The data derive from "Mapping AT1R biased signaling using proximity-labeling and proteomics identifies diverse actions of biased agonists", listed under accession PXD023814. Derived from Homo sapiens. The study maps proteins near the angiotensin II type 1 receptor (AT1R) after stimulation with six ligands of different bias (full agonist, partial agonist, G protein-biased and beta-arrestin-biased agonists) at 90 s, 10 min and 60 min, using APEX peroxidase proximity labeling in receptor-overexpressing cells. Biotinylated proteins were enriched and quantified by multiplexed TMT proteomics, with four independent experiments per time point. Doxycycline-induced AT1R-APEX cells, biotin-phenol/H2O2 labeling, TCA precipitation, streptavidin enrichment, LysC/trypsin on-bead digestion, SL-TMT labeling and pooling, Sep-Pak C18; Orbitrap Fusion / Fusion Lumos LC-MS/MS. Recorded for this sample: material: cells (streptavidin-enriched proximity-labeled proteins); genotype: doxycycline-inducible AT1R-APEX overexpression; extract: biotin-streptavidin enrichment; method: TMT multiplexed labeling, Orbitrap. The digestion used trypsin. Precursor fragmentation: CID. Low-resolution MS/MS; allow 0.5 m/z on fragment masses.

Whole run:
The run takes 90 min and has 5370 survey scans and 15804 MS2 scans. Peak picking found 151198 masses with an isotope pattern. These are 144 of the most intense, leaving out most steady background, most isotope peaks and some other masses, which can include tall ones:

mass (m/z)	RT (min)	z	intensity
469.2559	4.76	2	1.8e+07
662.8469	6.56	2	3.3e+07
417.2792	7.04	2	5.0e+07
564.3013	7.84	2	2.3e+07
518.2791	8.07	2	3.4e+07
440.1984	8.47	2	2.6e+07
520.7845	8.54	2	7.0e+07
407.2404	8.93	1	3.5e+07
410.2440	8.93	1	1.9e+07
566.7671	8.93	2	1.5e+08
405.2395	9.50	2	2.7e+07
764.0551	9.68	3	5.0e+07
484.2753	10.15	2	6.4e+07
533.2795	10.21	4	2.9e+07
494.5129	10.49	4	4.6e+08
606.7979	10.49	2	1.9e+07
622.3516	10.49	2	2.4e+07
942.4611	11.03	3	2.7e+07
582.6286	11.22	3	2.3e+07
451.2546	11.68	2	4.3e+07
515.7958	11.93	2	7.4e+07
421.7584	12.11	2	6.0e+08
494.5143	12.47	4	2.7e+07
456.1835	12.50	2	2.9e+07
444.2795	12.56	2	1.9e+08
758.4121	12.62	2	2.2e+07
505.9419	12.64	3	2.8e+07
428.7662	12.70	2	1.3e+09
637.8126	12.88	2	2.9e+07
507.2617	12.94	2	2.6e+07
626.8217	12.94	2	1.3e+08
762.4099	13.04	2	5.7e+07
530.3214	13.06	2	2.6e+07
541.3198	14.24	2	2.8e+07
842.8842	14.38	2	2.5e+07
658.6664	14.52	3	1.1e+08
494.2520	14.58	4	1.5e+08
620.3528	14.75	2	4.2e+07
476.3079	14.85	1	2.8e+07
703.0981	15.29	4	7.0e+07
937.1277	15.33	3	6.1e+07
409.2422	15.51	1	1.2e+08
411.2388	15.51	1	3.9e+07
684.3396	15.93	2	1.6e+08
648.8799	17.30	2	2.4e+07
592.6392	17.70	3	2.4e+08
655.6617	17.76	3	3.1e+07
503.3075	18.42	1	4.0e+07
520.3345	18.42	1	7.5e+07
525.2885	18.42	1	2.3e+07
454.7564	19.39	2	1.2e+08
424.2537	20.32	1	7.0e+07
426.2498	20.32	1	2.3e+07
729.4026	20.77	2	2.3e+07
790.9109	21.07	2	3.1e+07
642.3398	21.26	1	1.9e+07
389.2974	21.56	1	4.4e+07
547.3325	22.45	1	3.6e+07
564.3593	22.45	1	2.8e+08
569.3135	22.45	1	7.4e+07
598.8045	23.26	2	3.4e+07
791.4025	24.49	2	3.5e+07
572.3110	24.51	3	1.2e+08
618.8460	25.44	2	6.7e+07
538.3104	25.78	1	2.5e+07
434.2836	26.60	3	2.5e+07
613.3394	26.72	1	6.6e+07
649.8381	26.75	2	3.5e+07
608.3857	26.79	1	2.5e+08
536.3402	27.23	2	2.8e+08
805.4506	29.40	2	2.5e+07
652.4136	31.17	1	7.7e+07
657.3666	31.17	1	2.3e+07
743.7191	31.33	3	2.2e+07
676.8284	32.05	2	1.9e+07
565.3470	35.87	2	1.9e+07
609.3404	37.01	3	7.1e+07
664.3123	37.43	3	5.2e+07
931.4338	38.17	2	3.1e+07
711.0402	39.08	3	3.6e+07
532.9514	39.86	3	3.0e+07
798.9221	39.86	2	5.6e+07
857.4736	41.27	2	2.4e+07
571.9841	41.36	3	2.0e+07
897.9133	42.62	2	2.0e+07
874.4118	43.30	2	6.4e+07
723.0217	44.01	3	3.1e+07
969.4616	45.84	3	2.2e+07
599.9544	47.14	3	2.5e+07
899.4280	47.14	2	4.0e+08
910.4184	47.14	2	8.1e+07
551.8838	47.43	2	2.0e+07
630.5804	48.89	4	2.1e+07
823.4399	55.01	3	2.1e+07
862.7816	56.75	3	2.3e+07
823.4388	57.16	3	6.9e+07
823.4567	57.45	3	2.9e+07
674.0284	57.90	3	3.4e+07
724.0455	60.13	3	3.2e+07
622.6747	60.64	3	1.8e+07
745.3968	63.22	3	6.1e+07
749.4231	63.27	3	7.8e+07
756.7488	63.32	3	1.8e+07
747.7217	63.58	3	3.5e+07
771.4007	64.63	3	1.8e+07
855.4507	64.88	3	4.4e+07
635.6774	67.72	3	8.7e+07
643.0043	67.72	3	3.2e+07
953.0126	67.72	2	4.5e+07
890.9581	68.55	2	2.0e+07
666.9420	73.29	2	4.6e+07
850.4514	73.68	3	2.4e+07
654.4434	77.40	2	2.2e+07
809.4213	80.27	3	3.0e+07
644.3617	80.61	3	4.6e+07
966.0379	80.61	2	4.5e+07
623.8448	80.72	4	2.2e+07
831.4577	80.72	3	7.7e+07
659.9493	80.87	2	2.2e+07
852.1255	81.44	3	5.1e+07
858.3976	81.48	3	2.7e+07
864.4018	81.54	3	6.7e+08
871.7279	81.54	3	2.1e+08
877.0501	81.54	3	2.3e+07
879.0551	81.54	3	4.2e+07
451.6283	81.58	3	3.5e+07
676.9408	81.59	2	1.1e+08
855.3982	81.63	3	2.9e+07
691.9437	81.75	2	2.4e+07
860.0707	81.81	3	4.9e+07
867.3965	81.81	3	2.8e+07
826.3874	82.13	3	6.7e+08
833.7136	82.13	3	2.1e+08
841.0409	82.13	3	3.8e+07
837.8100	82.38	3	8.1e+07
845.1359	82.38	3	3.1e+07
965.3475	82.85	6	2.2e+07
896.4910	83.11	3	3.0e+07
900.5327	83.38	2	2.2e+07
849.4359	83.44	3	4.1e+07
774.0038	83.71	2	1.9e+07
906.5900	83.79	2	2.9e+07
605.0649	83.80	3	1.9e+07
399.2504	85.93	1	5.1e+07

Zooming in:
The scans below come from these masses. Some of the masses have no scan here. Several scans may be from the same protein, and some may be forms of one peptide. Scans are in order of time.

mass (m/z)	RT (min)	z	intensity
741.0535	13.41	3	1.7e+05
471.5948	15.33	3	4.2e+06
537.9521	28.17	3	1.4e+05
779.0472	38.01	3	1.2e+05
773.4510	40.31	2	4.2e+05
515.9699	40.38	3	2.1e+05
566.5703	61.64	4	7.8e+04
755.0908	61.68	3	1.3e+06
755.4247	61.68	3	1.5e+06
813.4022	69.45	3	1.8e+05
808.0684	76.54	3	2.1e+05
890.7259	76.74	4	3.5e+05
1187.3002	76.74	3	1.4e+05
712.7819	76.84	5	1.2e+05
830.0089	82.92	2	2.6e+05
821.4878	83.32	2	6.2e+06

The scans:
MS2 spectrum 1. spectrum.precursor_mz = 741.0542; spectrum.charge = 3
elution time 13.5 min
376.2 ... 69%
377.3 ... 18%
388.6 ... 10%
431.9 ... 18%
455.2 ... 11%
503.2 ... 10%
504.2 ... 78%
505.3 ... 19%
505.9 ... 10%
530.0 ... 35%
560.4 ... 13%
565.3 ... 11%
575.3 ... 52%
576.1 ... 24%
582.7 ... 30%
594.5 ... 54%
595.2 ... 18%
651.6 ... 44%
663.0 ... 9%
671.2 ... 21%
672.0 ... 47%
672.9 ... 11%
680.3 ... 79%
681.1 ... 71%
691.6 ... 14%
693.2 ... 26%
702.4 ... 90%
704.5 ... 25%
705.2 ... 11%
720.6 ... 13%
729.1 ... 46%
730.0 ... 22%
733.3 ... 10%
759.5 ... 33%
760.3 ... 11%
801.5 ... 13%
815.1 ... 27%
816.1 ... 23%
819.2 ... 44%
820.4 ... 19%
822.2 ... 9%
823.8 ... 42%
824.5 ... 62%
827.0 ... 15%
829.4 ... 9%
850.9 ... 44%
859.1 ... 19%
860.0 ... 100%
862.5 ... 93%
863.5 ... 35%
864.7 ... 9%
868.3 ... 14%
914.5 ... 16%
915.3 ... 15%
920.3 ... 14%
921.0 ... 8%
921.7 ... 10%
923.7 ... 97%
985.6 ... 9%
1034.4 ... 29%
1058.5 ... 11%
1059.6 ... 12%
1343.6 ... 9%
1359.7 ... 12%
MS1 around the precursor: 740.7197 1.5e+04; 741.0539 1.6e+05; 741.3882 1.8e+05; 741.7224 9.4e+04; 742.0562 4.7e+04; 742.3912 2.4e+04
Possible identities:
1. (tmt)-KPDYEPVENTDEAQK(tmt) 55%
2. K(tmt)PDYEPVENTDEAQK(tmt) 45%
The fragments leave the site open.
Fragments explained for the leading candidate: y1 at 376.2, y1 isotope at 377.3, b5++ at 431.9, b2 at 455.2, y2 at 504.2, y2 isotope at 505.3, b7++ at 530.0, y3 at 575.3, y3 isotope at 576.1, y8++ at 582.7, b8++ at 594.5, b9++ at 651.6, y10++ at 680.3, y4 at 704.5, b4 at 733.3, b11++ at 759.5, b12-H2O++ at 815.1, y5 at 819.2, y5 isotope at 820.4, b12++ at 823.8, b5 at 862.5, b5 isotope at 863.5, b14-H2O++ at 914.5, y6 at 920.3, b14++ at 923.7, y7 at 1034.4, b7 at 1058.5, y10 at 1359.7

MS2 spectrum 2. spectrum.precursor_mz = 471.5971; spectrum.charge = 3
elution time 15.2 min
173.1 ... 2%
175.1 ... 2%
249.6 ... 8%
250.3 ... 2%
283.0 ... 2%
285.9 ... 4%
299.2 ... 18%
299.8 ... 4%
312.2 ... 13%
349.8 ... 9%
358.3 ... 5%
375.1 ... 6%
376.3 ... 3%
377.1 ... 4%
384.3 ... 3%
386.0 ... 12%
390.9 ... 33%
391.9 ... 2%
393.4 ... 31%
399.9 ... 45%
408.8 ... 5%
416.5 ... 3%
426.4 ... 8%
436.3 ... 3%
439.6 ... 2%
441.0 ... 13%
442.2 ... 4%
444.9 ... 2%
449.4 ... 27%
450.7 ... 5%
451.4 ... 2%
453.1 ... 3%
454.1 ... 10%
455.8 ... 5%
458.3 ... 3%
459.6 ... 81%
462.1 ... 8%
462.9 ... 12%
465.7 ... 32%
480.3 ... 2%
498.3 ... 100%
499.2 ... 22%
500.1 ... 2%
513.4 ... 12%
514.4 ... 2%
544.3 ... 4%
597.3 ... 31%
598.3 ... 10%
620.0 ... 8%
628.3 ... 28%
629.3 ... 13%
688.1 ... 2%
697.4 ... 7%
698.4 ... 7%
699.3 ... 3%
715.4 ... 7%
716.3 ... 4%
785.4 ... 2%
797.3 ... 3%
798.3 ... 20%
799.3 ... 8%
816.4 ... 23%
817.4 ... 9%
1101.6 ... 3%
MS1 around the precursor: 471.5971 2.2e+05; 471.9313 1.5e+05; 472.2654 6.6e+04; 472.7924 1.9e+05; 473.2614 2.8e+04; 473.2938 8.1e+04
Possible identities:
1. (tmt)-GIIDSTVGEHR 99%
Peaks accounted for: y1 at 175.1, y4++ at 249.6, y5++ at 299.2, y2 at 312.2, y6++ at 349.8, b5++ at 358.3, y7++ at 393.4, b6-H2O++ at 399.9, b6++ at 408.8, y3 at 441.0, b7-H2O++ at 449.4, y8++ at 450.7, b7++ at 458.3, precursor-H2O+++ at 465.7, y4 at 498.3, y4 isotope at 499.2, b3 at 513.4, b3 isotope at 514.4, y5 at 597.3, y5 isotope at 598.3, b10++ at 620.0, b4 at 628.3, b4 isotope at 629.3, b5-H2O at 697.4, y6 at 698.4, y6 isotope at 699.3, b5 at 715.4, b5 isotope at 716.3, y7 at 785.4, b6-H2O at 798.3, b6-H2O isotope at 799.3, b6 at 816.4, b6 isotope at 817.4, b9 at 1101.6

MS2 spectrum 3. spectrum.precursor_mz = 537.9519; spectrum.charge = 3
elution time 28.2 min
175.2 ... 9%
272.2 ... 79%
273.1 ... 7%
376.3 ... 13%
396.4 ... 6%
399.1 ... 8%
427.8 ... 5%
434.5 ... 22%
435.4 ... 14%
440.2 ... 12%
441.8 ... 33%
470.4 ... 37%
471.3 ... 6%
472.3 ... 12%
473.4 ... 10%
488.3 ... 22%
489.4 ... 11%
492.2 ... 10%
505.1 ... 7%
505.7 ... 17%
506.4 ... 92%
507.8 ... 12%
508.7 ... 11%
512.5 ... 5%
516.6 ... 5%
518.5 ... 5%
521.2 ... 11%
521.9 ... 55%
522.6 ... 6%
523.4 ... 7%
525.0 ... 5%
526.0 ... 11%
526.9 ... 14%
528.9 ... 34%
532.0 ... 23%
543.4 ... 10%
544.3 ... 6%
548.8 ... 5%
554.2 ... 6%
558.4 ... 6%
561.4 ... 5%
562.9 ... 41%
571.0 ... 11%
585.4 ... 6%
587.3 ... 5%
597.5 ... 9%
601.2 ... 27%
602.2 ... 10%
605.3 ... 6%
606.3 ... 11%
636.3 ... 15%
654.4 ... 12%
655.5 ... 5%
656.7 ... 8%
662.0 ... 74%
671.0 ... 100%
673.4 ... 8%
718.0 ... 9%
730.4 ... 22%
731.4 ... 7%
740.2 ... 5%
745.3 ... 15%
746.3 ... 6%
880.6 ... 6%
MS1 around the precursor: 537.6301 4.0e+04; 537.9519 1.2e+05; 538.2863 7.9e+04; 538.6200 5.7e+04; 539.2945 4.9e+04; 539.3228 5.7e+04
Possible identities:
1. (tmt)-LEIC(cam)HEISEPR 99%
Peaks accounted for: y1 at 175.2, y2 at 272.2, y7++ at 434.5, b5++ at 441.8, b2 at 472.3, y4 at 488.3, b6++ at 506.4, precursor-H2O+++ at 532.0, b7++ at 562.9, y9++ at 571.0, b3 at 585.4, b8-H2O++ at 597.5, y5 at 601.2, y5 isotope at 602.2, b8++ at 606.3, b9-H2O++ at 662.0, b9++ at 671.0, y6 at 730.4, y6 isotope at 731.4, b4 at 745.3, b4 isotope at 746.3

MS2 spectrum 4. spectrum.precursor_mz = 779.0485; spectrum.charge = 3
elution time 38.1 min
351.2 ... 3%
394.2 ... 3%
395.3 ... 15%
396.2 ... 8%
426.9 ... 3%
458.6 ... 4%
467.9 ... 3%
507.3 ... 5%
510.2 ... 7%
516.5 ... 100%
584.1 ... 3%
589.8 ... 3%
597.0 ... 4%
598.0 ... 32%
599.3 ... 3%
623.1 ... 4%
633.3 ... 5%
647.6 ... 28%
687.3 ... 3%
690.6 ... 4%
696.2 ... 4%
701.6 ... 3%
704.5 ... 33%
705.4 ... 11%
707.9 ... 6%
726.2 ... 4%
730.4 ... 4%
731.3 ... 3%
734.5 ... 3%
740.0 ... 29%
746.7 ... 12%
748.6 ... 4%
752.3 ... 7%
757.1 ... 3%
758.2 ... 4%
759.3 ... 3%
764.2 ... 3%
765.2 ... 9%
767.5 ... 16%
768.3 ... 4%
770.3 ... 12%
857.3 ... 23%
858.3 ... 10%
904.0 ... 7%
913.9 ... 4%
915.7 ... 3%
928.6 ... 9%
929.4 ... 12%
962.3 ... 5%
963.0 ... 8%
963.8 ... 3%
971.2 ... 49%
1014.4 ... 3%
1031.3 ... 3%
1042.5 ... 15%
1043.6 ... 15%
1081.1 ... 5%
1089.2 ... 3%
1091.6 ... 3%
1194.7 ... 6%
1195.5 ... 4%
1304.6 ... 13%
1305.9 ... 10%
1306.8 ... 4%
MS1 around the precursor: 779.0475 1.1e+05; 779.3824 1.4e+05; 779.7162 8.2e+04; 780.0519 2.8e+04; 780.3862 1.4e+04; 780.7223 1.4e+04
Possible identities:
1. (tmt)-RGEENTDYVNASFIDGYR 99%
Peaks accounted for: b4++ at 351.2, y3 at 395.3, y4 at 510.2, b7++ at 516.5, b8++ at 598.0, b9++ at 647.6, b10++ at 704.5, b11++ at 740.0, y6 at 770.3, y7 at 857.3, y7 isotope at 858.3, b15++ at 971.2, b7-NH3 at 1014.4, y9 at 1042.5, b17++ at 1081.1, b8 at 1194.7, b8 isotope at 1195.5, y11 at 1304.6

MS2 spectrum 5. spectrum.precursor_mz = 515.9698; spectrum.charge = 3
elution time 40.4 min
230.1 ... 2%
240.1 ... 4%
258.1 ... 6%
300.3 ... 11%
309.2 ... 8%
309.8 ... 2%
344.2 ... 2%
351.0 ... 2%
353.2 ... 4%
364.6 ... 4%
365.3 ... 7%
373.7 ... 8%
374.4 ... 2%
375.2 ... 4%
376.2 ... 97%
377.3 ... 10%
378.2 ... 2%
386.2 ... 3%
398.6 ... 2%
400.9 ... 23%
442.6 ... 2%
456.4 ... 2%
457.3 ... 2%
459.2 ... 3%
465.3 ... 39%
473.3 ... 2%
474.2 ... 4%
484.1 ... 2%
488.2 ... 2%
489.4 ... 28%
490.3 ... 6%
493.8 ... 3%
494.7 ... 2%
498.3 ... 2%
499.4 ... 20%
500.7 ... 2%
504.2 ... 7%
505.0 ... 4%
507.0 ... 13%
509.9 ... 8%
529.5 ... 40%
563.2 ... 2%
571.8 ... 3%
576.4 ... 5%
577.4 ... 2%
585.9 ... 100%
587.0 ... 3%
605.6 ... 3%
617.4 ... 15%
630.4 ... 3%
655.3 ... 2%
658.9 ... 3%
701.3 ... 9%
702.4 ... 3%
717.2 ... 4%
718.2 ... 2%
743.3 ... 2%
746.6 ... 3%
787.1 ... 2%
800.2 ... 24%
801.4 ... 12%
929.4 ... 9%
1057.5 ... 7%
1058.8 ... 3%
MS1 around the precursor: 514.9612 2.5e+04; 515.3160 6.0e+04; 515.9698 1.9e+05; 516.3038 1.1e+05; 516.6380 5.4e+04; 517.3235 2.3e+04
Possible identities:
1. (tmt)-LENDVEQLK(tmt) 98%
Peaks accounted for: y3++ at 309.2, y4++ at 373.7, y1 at 376.2, y1 isotope at 377.3, b5++ at 400.9, b6++ at 465.3, y2 at 489.4, y2 isotope at 490.3, precursor-H2O+++ at 509.9, b7++ at 529.5, b8++ at 585.9, y3 at 617.4, b4 at 701.3, b4 isotope at 702.4, y4 at 746.6, b5 at 800.2, b5 isotope at 801.4, b6 at 929.4, b7 at 1057.5

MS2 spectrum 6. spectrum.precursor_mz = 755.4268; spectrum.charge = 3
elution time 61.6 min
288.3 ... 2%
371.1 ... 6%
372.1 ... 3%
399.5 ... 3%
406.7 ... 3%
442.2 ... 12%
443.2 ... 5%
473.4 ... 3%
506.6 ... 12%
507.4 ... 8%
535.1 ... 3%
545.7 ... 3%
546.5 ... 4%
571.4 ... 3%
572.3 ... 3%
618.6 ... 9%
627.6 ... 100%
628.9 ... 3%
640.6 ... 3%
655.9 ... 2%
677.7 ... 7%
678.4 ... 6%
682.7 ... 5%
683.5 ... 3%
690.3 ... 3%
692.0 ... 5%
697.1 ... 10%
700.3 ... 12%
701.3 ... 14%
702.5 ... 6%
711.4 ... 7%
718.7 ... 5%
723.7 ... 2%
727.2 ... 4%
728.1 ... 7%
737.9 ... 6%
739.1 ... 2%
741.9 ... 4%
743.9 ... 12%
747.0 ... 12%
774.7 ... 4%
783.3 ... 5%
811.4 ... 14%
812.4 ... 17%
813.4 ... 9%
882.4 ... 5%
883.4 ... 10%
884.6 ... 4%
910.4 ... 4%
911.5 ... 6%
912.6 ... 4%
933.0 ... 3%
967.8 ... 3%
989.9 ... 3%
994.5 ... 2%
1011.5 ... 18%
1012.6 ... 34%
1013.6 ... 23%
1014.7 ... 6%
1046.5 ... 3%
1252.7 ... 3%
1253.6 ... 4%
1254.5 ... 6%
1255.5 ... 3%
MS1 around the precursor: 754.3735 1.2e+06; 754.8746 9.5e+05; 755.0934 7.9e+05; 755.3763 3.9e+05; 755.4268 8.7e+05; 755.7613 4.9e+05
Possible identities:
1. (tmt)-ELVEPLTPSGEAPN(deam)QALLR 40%
2. (tmt)-ELVEPLTPSGEAPNQ(deam)ALLR 25%
The fragments leave the site open.
Fragments explained for the leading candidate: y7++ at 406.7, y8++ at 442.2, y9++ at 506.6, b3 at 571.4, y12++ at 627.6, y13++ at 677.7, b4 at 700.3, y7 at 812.4, y7 isotope at 813.4, a6 at 882.4, y8 at 883.4, y8 isotope at 884.6, b6 at 910.4, b7 at 1011.5, y9 at 1012.6, y9 isotope at 1013.6, b10 at 1252.7, y12 at 1253.6

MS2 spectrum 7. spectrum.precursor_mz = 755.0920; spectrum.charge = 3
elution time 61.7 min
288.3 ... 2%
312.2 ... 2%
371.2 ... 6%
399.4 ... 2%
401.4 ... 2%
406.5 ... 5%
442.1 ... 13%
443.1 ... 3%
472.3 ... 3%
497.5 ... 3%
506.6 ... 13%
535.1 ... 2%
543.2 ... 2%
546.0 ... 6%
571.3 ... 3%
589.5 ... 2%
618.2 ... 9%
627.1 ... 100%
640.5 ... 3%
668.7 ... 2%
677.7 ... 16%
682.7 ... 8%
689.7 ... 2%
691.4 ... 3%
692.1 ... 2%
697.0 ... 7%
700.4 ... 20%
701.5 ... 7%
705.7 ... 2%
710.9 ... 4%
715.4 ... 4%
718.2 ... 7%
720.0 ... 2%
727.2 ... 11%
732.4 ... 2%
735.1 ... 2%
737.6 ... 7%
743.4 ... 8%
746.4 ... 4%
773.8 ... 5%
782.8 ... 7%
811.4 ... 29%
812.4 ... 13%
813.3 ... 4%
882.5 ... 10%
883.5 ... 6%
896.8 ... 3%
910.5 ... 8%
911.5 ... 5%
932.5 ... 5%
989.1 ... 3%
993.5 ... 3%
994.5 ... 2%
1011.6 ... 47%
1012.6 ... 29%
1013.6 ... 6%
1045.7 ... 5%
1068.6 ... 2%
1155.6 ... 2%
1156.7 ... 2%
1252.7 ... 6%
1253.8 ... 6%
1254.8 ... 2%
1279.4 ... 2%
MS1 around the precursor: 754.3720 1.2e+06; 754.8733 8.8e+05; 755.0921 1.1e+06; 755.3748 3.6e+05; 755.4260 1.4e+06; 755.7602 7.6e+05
Possible identities:
1. (tmt)-ELVEPLTPSGEAPNQALLR 99%
Peaks accounted for: y2 at 288.3, y8++ at 442.1, y9++ or b7++ at 506.6, b3 at 571.3, y12++ or b10++ at 627.1, y13++ at 677.7, b11++ at 691.4, b4 at 700.4, b4 isotope at 701.5, b12++ at 727.2, y7 at 811.4, y7 isotope at 812.4, y8 at 882.5, y8 isotope at 883.5, b6 at 910.5, b6 isotope at 911.5, y9 or b7 at 1011.6, y10 at 1068.6, y11 at 1155.6, y11 isotope at 1156.7

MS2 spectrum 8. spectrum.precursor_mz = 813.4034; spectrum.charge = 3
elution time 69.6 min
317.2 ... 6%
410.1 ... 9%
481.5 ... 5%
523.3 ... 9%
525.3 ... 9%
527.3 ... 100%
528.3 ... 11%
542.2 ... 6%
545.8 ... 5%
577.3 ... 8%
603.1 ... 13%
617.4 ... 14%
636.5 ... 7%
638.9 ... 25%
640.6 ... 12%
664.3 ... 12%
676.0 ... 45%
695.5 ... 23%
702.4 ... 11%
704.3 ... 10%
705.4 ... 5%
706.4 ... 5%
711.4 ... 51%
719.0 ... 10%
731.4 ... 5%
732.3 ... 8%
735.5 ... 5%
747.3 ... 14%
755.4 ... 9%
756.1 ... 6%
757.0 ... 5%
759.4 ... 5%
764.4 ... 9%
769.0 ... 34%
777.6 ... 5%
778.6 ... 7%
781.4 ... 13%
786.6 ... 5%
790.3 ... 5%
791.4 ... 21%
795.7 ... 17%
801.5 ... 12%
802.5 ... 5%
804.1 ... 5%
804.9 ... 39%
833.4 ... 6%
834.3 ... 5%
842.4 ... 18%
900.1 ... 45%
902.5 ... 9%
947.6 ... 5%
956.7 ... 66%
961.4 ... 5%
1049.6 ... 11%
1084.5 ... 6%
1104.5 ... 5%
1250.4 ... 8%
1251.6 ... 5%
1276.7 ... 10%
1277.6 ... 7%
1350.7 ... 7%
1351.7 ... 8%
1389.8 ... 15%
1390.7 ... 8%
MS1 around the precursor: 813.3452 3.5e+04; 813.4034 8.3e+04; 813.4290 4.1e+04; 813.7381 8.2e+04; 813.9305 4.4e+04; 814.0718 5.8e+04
Possible identities:
1. (tmt)-SPYSPAEEDALFM(ox)DLPTGPR 99%
Peaks accounted for: b1 at 317.2, y9++ at 525.3, y5 at 527.3, y5 isotope at 528.3, b3 at 577.3, y11++ at 617.4, a4 at 636.5, b10++ at 638.9, y6 at 640.6, b4 at 664.3, b11++ at 695.5, y7 at 755.4, b12++ at 769.0, y14++ at 804.1, b13-H2O++ at 833.4, b13++ at 842.4, b14++ at 900.1, y8 at 902.5, b15-H2O++ at 947.6, b15++ at 956.7, b7 at 961.4, y9 at 1049.6, b10 at 1276.7, b10 isotope at 1277.6, b11 at 1389.8, b11 isotope at 1390.7

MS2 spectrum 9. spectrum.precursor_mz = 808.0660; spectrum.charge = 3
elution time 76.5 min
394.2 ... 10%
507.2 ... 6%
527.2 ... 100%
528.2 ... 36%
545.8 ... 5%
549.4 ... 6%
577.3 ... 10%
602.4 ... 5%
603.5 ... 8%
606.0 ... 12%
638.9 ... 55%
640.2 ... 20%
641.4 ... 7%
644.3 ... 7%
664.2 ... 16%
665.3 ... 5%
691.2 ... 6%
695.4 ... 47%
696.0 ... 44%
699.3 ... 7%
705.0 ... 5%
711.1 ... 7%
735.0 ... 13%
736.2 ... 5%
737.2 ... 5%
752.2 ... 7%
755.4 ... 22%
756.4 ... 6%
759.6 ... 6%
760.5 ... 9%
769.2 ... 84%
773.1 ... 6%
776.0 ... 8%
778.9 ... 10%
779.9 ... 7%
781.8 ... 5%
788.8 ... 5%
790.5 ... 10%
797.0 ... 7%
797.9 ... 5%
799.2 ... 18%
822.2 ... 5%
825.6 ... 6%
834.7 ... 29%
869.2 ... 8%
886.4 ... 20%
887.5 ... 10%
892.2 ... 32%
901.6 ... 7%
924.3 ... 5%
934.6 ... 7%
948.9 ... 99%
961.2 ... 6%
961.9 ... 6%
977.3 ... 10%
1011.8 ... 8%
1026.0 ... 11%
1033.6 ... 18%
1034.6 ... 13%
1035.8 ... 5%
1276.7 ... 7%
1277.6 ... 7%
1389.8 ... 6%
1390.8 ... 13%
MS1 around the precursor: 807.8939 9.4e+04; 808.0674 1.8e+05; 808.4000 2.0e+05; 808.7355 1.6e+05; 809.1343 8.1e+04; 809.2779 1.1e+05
Against scan 8, this peptide measures about 16.01 Da lighter. The peaks in common include scan 8's b10, b10++, b11, b11++, b12++, y5, y6 and y7. Shifted by that mass, divided by the ion's charge: scan 8's b13++ to 834.7, b14++ to 892.2, b15++ to 948.9, y8 to 886.4, y9 to 1033.6.
Possible identities:
1. (tmt)-SPYSPAEEDALFMDLPTGPR 90%
Peaks accounted for: y5 at 527.2, y5 isotope at 528.2, a3 at 549.4, b3 at 577.3, b9++ at 603.5, b10++ at 638.9, y6 at 640.2, y6 isotope at 641.4, b4 at 664.2, b4 isotope at 665.3, b11++ at 695.4, y7 at 755.4, y7 isotope at 756.4, b12++ at 769.2, b13++ at 834.7, y8 at 886.4, y8 isotope at 887.5, b14++ at 892.2, b15++ at 948.9, y9 at 1033.6, y9 isotope at 1034.6, b10 at 1276.7, b10 isotope at 1277.6, b11 at 1389.8

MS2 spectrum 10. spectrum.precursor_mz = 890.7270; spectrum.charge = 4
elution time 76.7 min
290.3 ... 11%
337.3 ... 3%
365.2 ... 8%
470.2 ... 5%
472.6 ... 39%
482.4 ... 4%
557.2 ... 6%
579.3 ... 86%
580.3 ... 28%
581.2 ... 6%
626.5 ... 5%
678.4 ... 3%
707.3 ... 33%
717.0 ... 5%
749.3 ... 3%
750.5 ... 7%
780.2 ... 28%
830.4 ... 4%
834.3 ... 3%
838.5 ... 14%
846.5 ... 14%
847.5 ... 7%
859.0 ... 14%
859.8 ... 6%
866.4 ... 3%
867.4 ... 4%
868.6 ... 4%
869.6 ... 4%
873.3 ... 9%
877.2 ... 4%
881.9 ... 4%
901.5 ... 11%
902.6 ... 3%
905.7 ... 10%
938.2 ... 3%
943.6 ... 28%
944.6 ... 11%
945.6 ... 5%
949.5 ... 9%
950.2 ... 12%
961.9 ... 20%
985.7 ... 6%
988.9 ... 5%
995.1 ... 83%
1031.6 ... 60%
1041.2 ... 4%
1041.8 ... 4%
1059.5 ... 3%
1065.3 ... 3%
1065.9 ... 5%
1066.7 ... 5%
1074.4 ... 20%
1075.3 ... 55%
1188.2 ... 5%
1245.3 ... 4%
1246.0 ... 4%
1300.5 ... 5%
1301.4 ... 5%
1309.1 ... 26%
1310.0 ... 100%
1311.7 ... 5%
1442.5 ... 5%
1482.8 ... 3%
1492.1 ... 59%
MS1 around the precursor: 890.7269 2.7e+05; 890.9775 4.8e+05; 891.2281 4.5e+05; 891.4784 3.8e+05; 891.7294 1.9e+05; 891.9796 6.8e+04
Possible identities:
1. (tmt)-VQEDEAPPRPPLPELYSPEDQPPAVPPLPR 90%
Peaks accounted for: y5++ at 290.3, y9++ at 472.6, y4 at 482.4, y5 at 579.3, y5 isotope at 580.3, b9++ at 626.5, y6 at 678.4, y13++ at 707.3, y7 at 749.3, y14++ at 750.5, b12++ at 780.2, b5 at 830.4, y8 at 846.5, y8 isotope at 847.5, a6 at 873.3, b6 at 901.5, b6 isotope at 902.6, y9 at 943.6, y9 isotope at 944.6, b15++ at 949.5, b17++ at 1074.4, b20++ at 1245.3, b21++ at 1309.1

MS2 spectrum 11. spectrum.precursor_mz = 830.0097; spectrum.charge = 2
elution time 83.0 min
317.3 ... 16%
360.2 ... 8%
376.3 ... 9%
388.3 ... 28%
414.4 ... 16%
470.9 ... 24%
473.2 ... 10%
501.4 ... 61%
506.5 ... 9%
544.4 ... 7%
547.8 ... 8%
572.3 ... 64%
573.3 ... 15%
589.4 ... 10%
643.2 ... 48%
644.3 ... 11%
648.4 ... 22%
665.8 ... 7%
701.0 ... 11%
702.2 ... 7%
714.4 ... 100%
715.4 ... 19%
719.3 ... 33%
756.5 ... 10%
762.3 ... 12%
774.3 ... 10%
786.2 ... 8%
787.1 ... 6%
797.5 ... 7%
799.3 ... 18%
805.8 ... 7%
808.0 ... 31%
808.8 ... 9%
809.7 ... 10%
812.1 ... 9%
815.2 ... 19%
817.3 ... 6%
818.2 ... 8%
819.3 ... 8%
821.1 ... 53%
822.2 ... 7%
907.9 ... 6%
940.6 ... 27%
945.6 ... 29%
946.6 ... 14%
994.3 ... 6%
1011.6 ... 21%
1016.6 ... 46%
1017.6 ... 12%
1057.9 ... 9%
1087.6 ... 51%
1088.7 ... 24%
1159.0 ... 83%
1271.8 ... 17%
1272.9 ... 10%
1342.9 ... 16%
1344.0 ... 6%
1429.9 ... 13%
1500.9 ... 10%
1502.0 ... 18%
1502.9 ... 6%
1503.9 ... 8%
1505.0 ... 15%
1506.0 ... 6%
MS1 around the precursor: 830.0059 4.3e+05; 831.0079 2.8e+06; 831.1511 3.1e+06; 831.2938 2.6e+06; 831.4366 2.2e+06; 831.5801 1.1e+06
Possible identities:
1. (tmt)-SALAAAILATTLTGR 99%
Peaks accounted for: b1 at 317.3, a2 or y7++ at 360.2, b2 at 388.3, a3 or y9++ at 473.2, b3 at 501.4, b4 at 572.3, b4 isotope at 573.3, b5 at 643.2, b5 isotope at 644.3, y6 at 648.4, b6 at 714.4, b6 isotope at 715.4, y7 at 719.3, precursor-H2O++ at 821.1, b8 at 940.6, y9 at 945.6, y9 isotope at 946.6, b9 at 1011.6, y10 at 1016.6, y10 isotope at 1017.6, y11 at 1087.6, y11 isotope at 1088.7, y12 at 1159.0, y13 at 1271.8, y13 isotope at 1272.9, y14 at 1342.9, y14 isotope at 1344.0

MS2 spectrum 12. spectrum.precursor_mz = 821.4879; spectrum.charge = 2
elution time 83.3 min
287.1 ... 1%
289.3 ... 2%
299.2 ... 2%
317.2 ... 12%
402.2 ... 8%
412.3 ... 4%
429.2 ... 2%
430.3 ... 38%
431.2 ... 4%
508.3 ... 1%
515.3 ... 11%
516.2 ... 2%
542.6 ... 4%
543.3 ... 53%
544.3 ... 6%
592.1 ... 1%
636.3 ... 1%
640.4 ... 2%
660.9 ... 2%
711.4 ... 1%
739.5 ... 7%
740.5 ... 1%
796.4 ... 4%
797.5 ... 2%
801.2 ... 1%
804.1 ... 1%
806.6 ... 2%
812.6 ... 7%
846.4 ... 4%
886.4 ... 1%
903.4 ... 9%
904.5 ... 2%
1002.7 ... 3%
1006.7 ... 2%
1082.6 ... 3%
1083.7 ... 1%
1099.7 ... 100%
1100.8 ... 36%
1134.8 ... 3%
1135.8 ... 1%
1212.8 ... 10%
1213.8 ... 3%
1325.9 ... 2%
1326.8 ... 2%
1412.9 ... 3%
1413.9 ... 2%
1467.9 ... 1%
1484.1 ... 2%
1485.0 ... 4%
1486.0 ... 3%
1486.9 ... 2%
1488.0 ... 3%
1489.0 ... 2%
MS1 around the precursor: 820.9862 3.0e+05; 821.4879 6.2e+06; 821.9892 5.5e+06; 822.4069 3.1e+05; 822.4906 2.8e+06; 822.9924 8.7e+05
Possible identities:
1. (tmt)-SLIPVGPIQWFR 99%
Peaks accounted for: a1 at 289.3, b1 at 317.2, a2 at 402.2, b2-H2O at 412.3, b2 at 430.3, b2 isotope at 431.2, y3 at 508.3, a3 at 515.3, b3 at 543.3, b3 isotope at 544.3, y4 at 636.3, b5 at 739.5, b5 isotope at 740.5, b6 at 796.4, b6 isotope at 797.5, precursor-H2O++ at 812.6, y6 at 846.4, y7 at 903.4, y7 isotope at 904.5, y8 at 1002.7, b8 at 1006.7, y9-NH3 at 1082.6, y9-NH3 isotope at 1083.7, y9 at 1099.7, y9 isotope at 1100.8, b9 at 1134.8, b9 isotope at 1135.8, y10 at 1212.8, y10 isotope at 1213.8, y11 at 1325.9, y11 isotope at 1326.8, b11 at 1467.9

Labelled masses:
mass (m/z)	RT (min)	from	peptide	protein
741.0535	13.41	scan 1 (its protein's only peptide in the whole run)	(tmt)-KPDYEPVENTDEAQK(tmt) (site uncertain)	ARFGAP3 (rests on one peptide)
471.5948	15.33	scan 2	(tmt)-GIIDSTVGEHR	ATP2B4
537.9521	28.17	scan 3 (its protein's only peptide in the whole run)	(tmt)-LEIC(cam)HEISEPR	STON2 (rests on one peptide)
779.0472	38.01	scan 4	(tmt)-RGEENTDYVNASFIDGYR	PTPRA
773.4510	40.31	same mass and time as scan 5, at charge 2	(tmt)-LENDVEQLK(tmt)	PLEKHA7
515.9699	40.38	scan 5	(tmt)-LENDVEQLK(tmt)	PLEKHA7
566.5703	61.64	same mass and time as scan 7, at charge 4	(tmt)-ELVEPLTPSGEAPNQALLR	EGFR
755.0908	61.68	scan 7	(tmt)-ELVEPLTPSGEAPNQALLR	EGFR
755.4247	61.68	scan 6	(tmt)-ELVEPLTPSGEAPN(deam)QALLR (only a guess)	EGFR, if the peptide is right
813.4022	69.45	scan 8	(tmt)-SPYSPAEEDALFM(ox)DLPTGPR	PLEKHA7
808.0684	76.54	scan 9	(tmt)-SPYSPAEEDALFMDLPTGPR	PLEKHA7
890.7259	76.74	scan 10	(tmt)-VQEDEAPPRPPLPELYSPEDQPPAVPPLPR	a variant or close relative of PLEKHA7
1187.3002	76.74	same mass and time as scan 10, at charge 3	(tmt)-VQEDEAPPRPPLPELYSPEDQPPAVPPLPR	a variant or close relative of PLEKHA7
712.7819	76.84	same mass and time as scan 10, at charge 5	(tmt)-VQEDEAPPRPPLPELYSPEDQPPAVPPLPR	a variant or close relative of PLEKHA7
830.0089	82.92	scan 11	(tmt)-SALAAAILATTLTGR	CEP89
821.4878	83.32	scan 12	(tmt)-SLIPVGPIQWFR	SIRPA (or a close relative)

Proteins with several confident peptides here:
- Scans 5, 8, 9 and 10: 3 peptides of Pleckstrin homology domain-containing family A member 7 (PLEKHA7, Q6IQ23) or of its close relatives.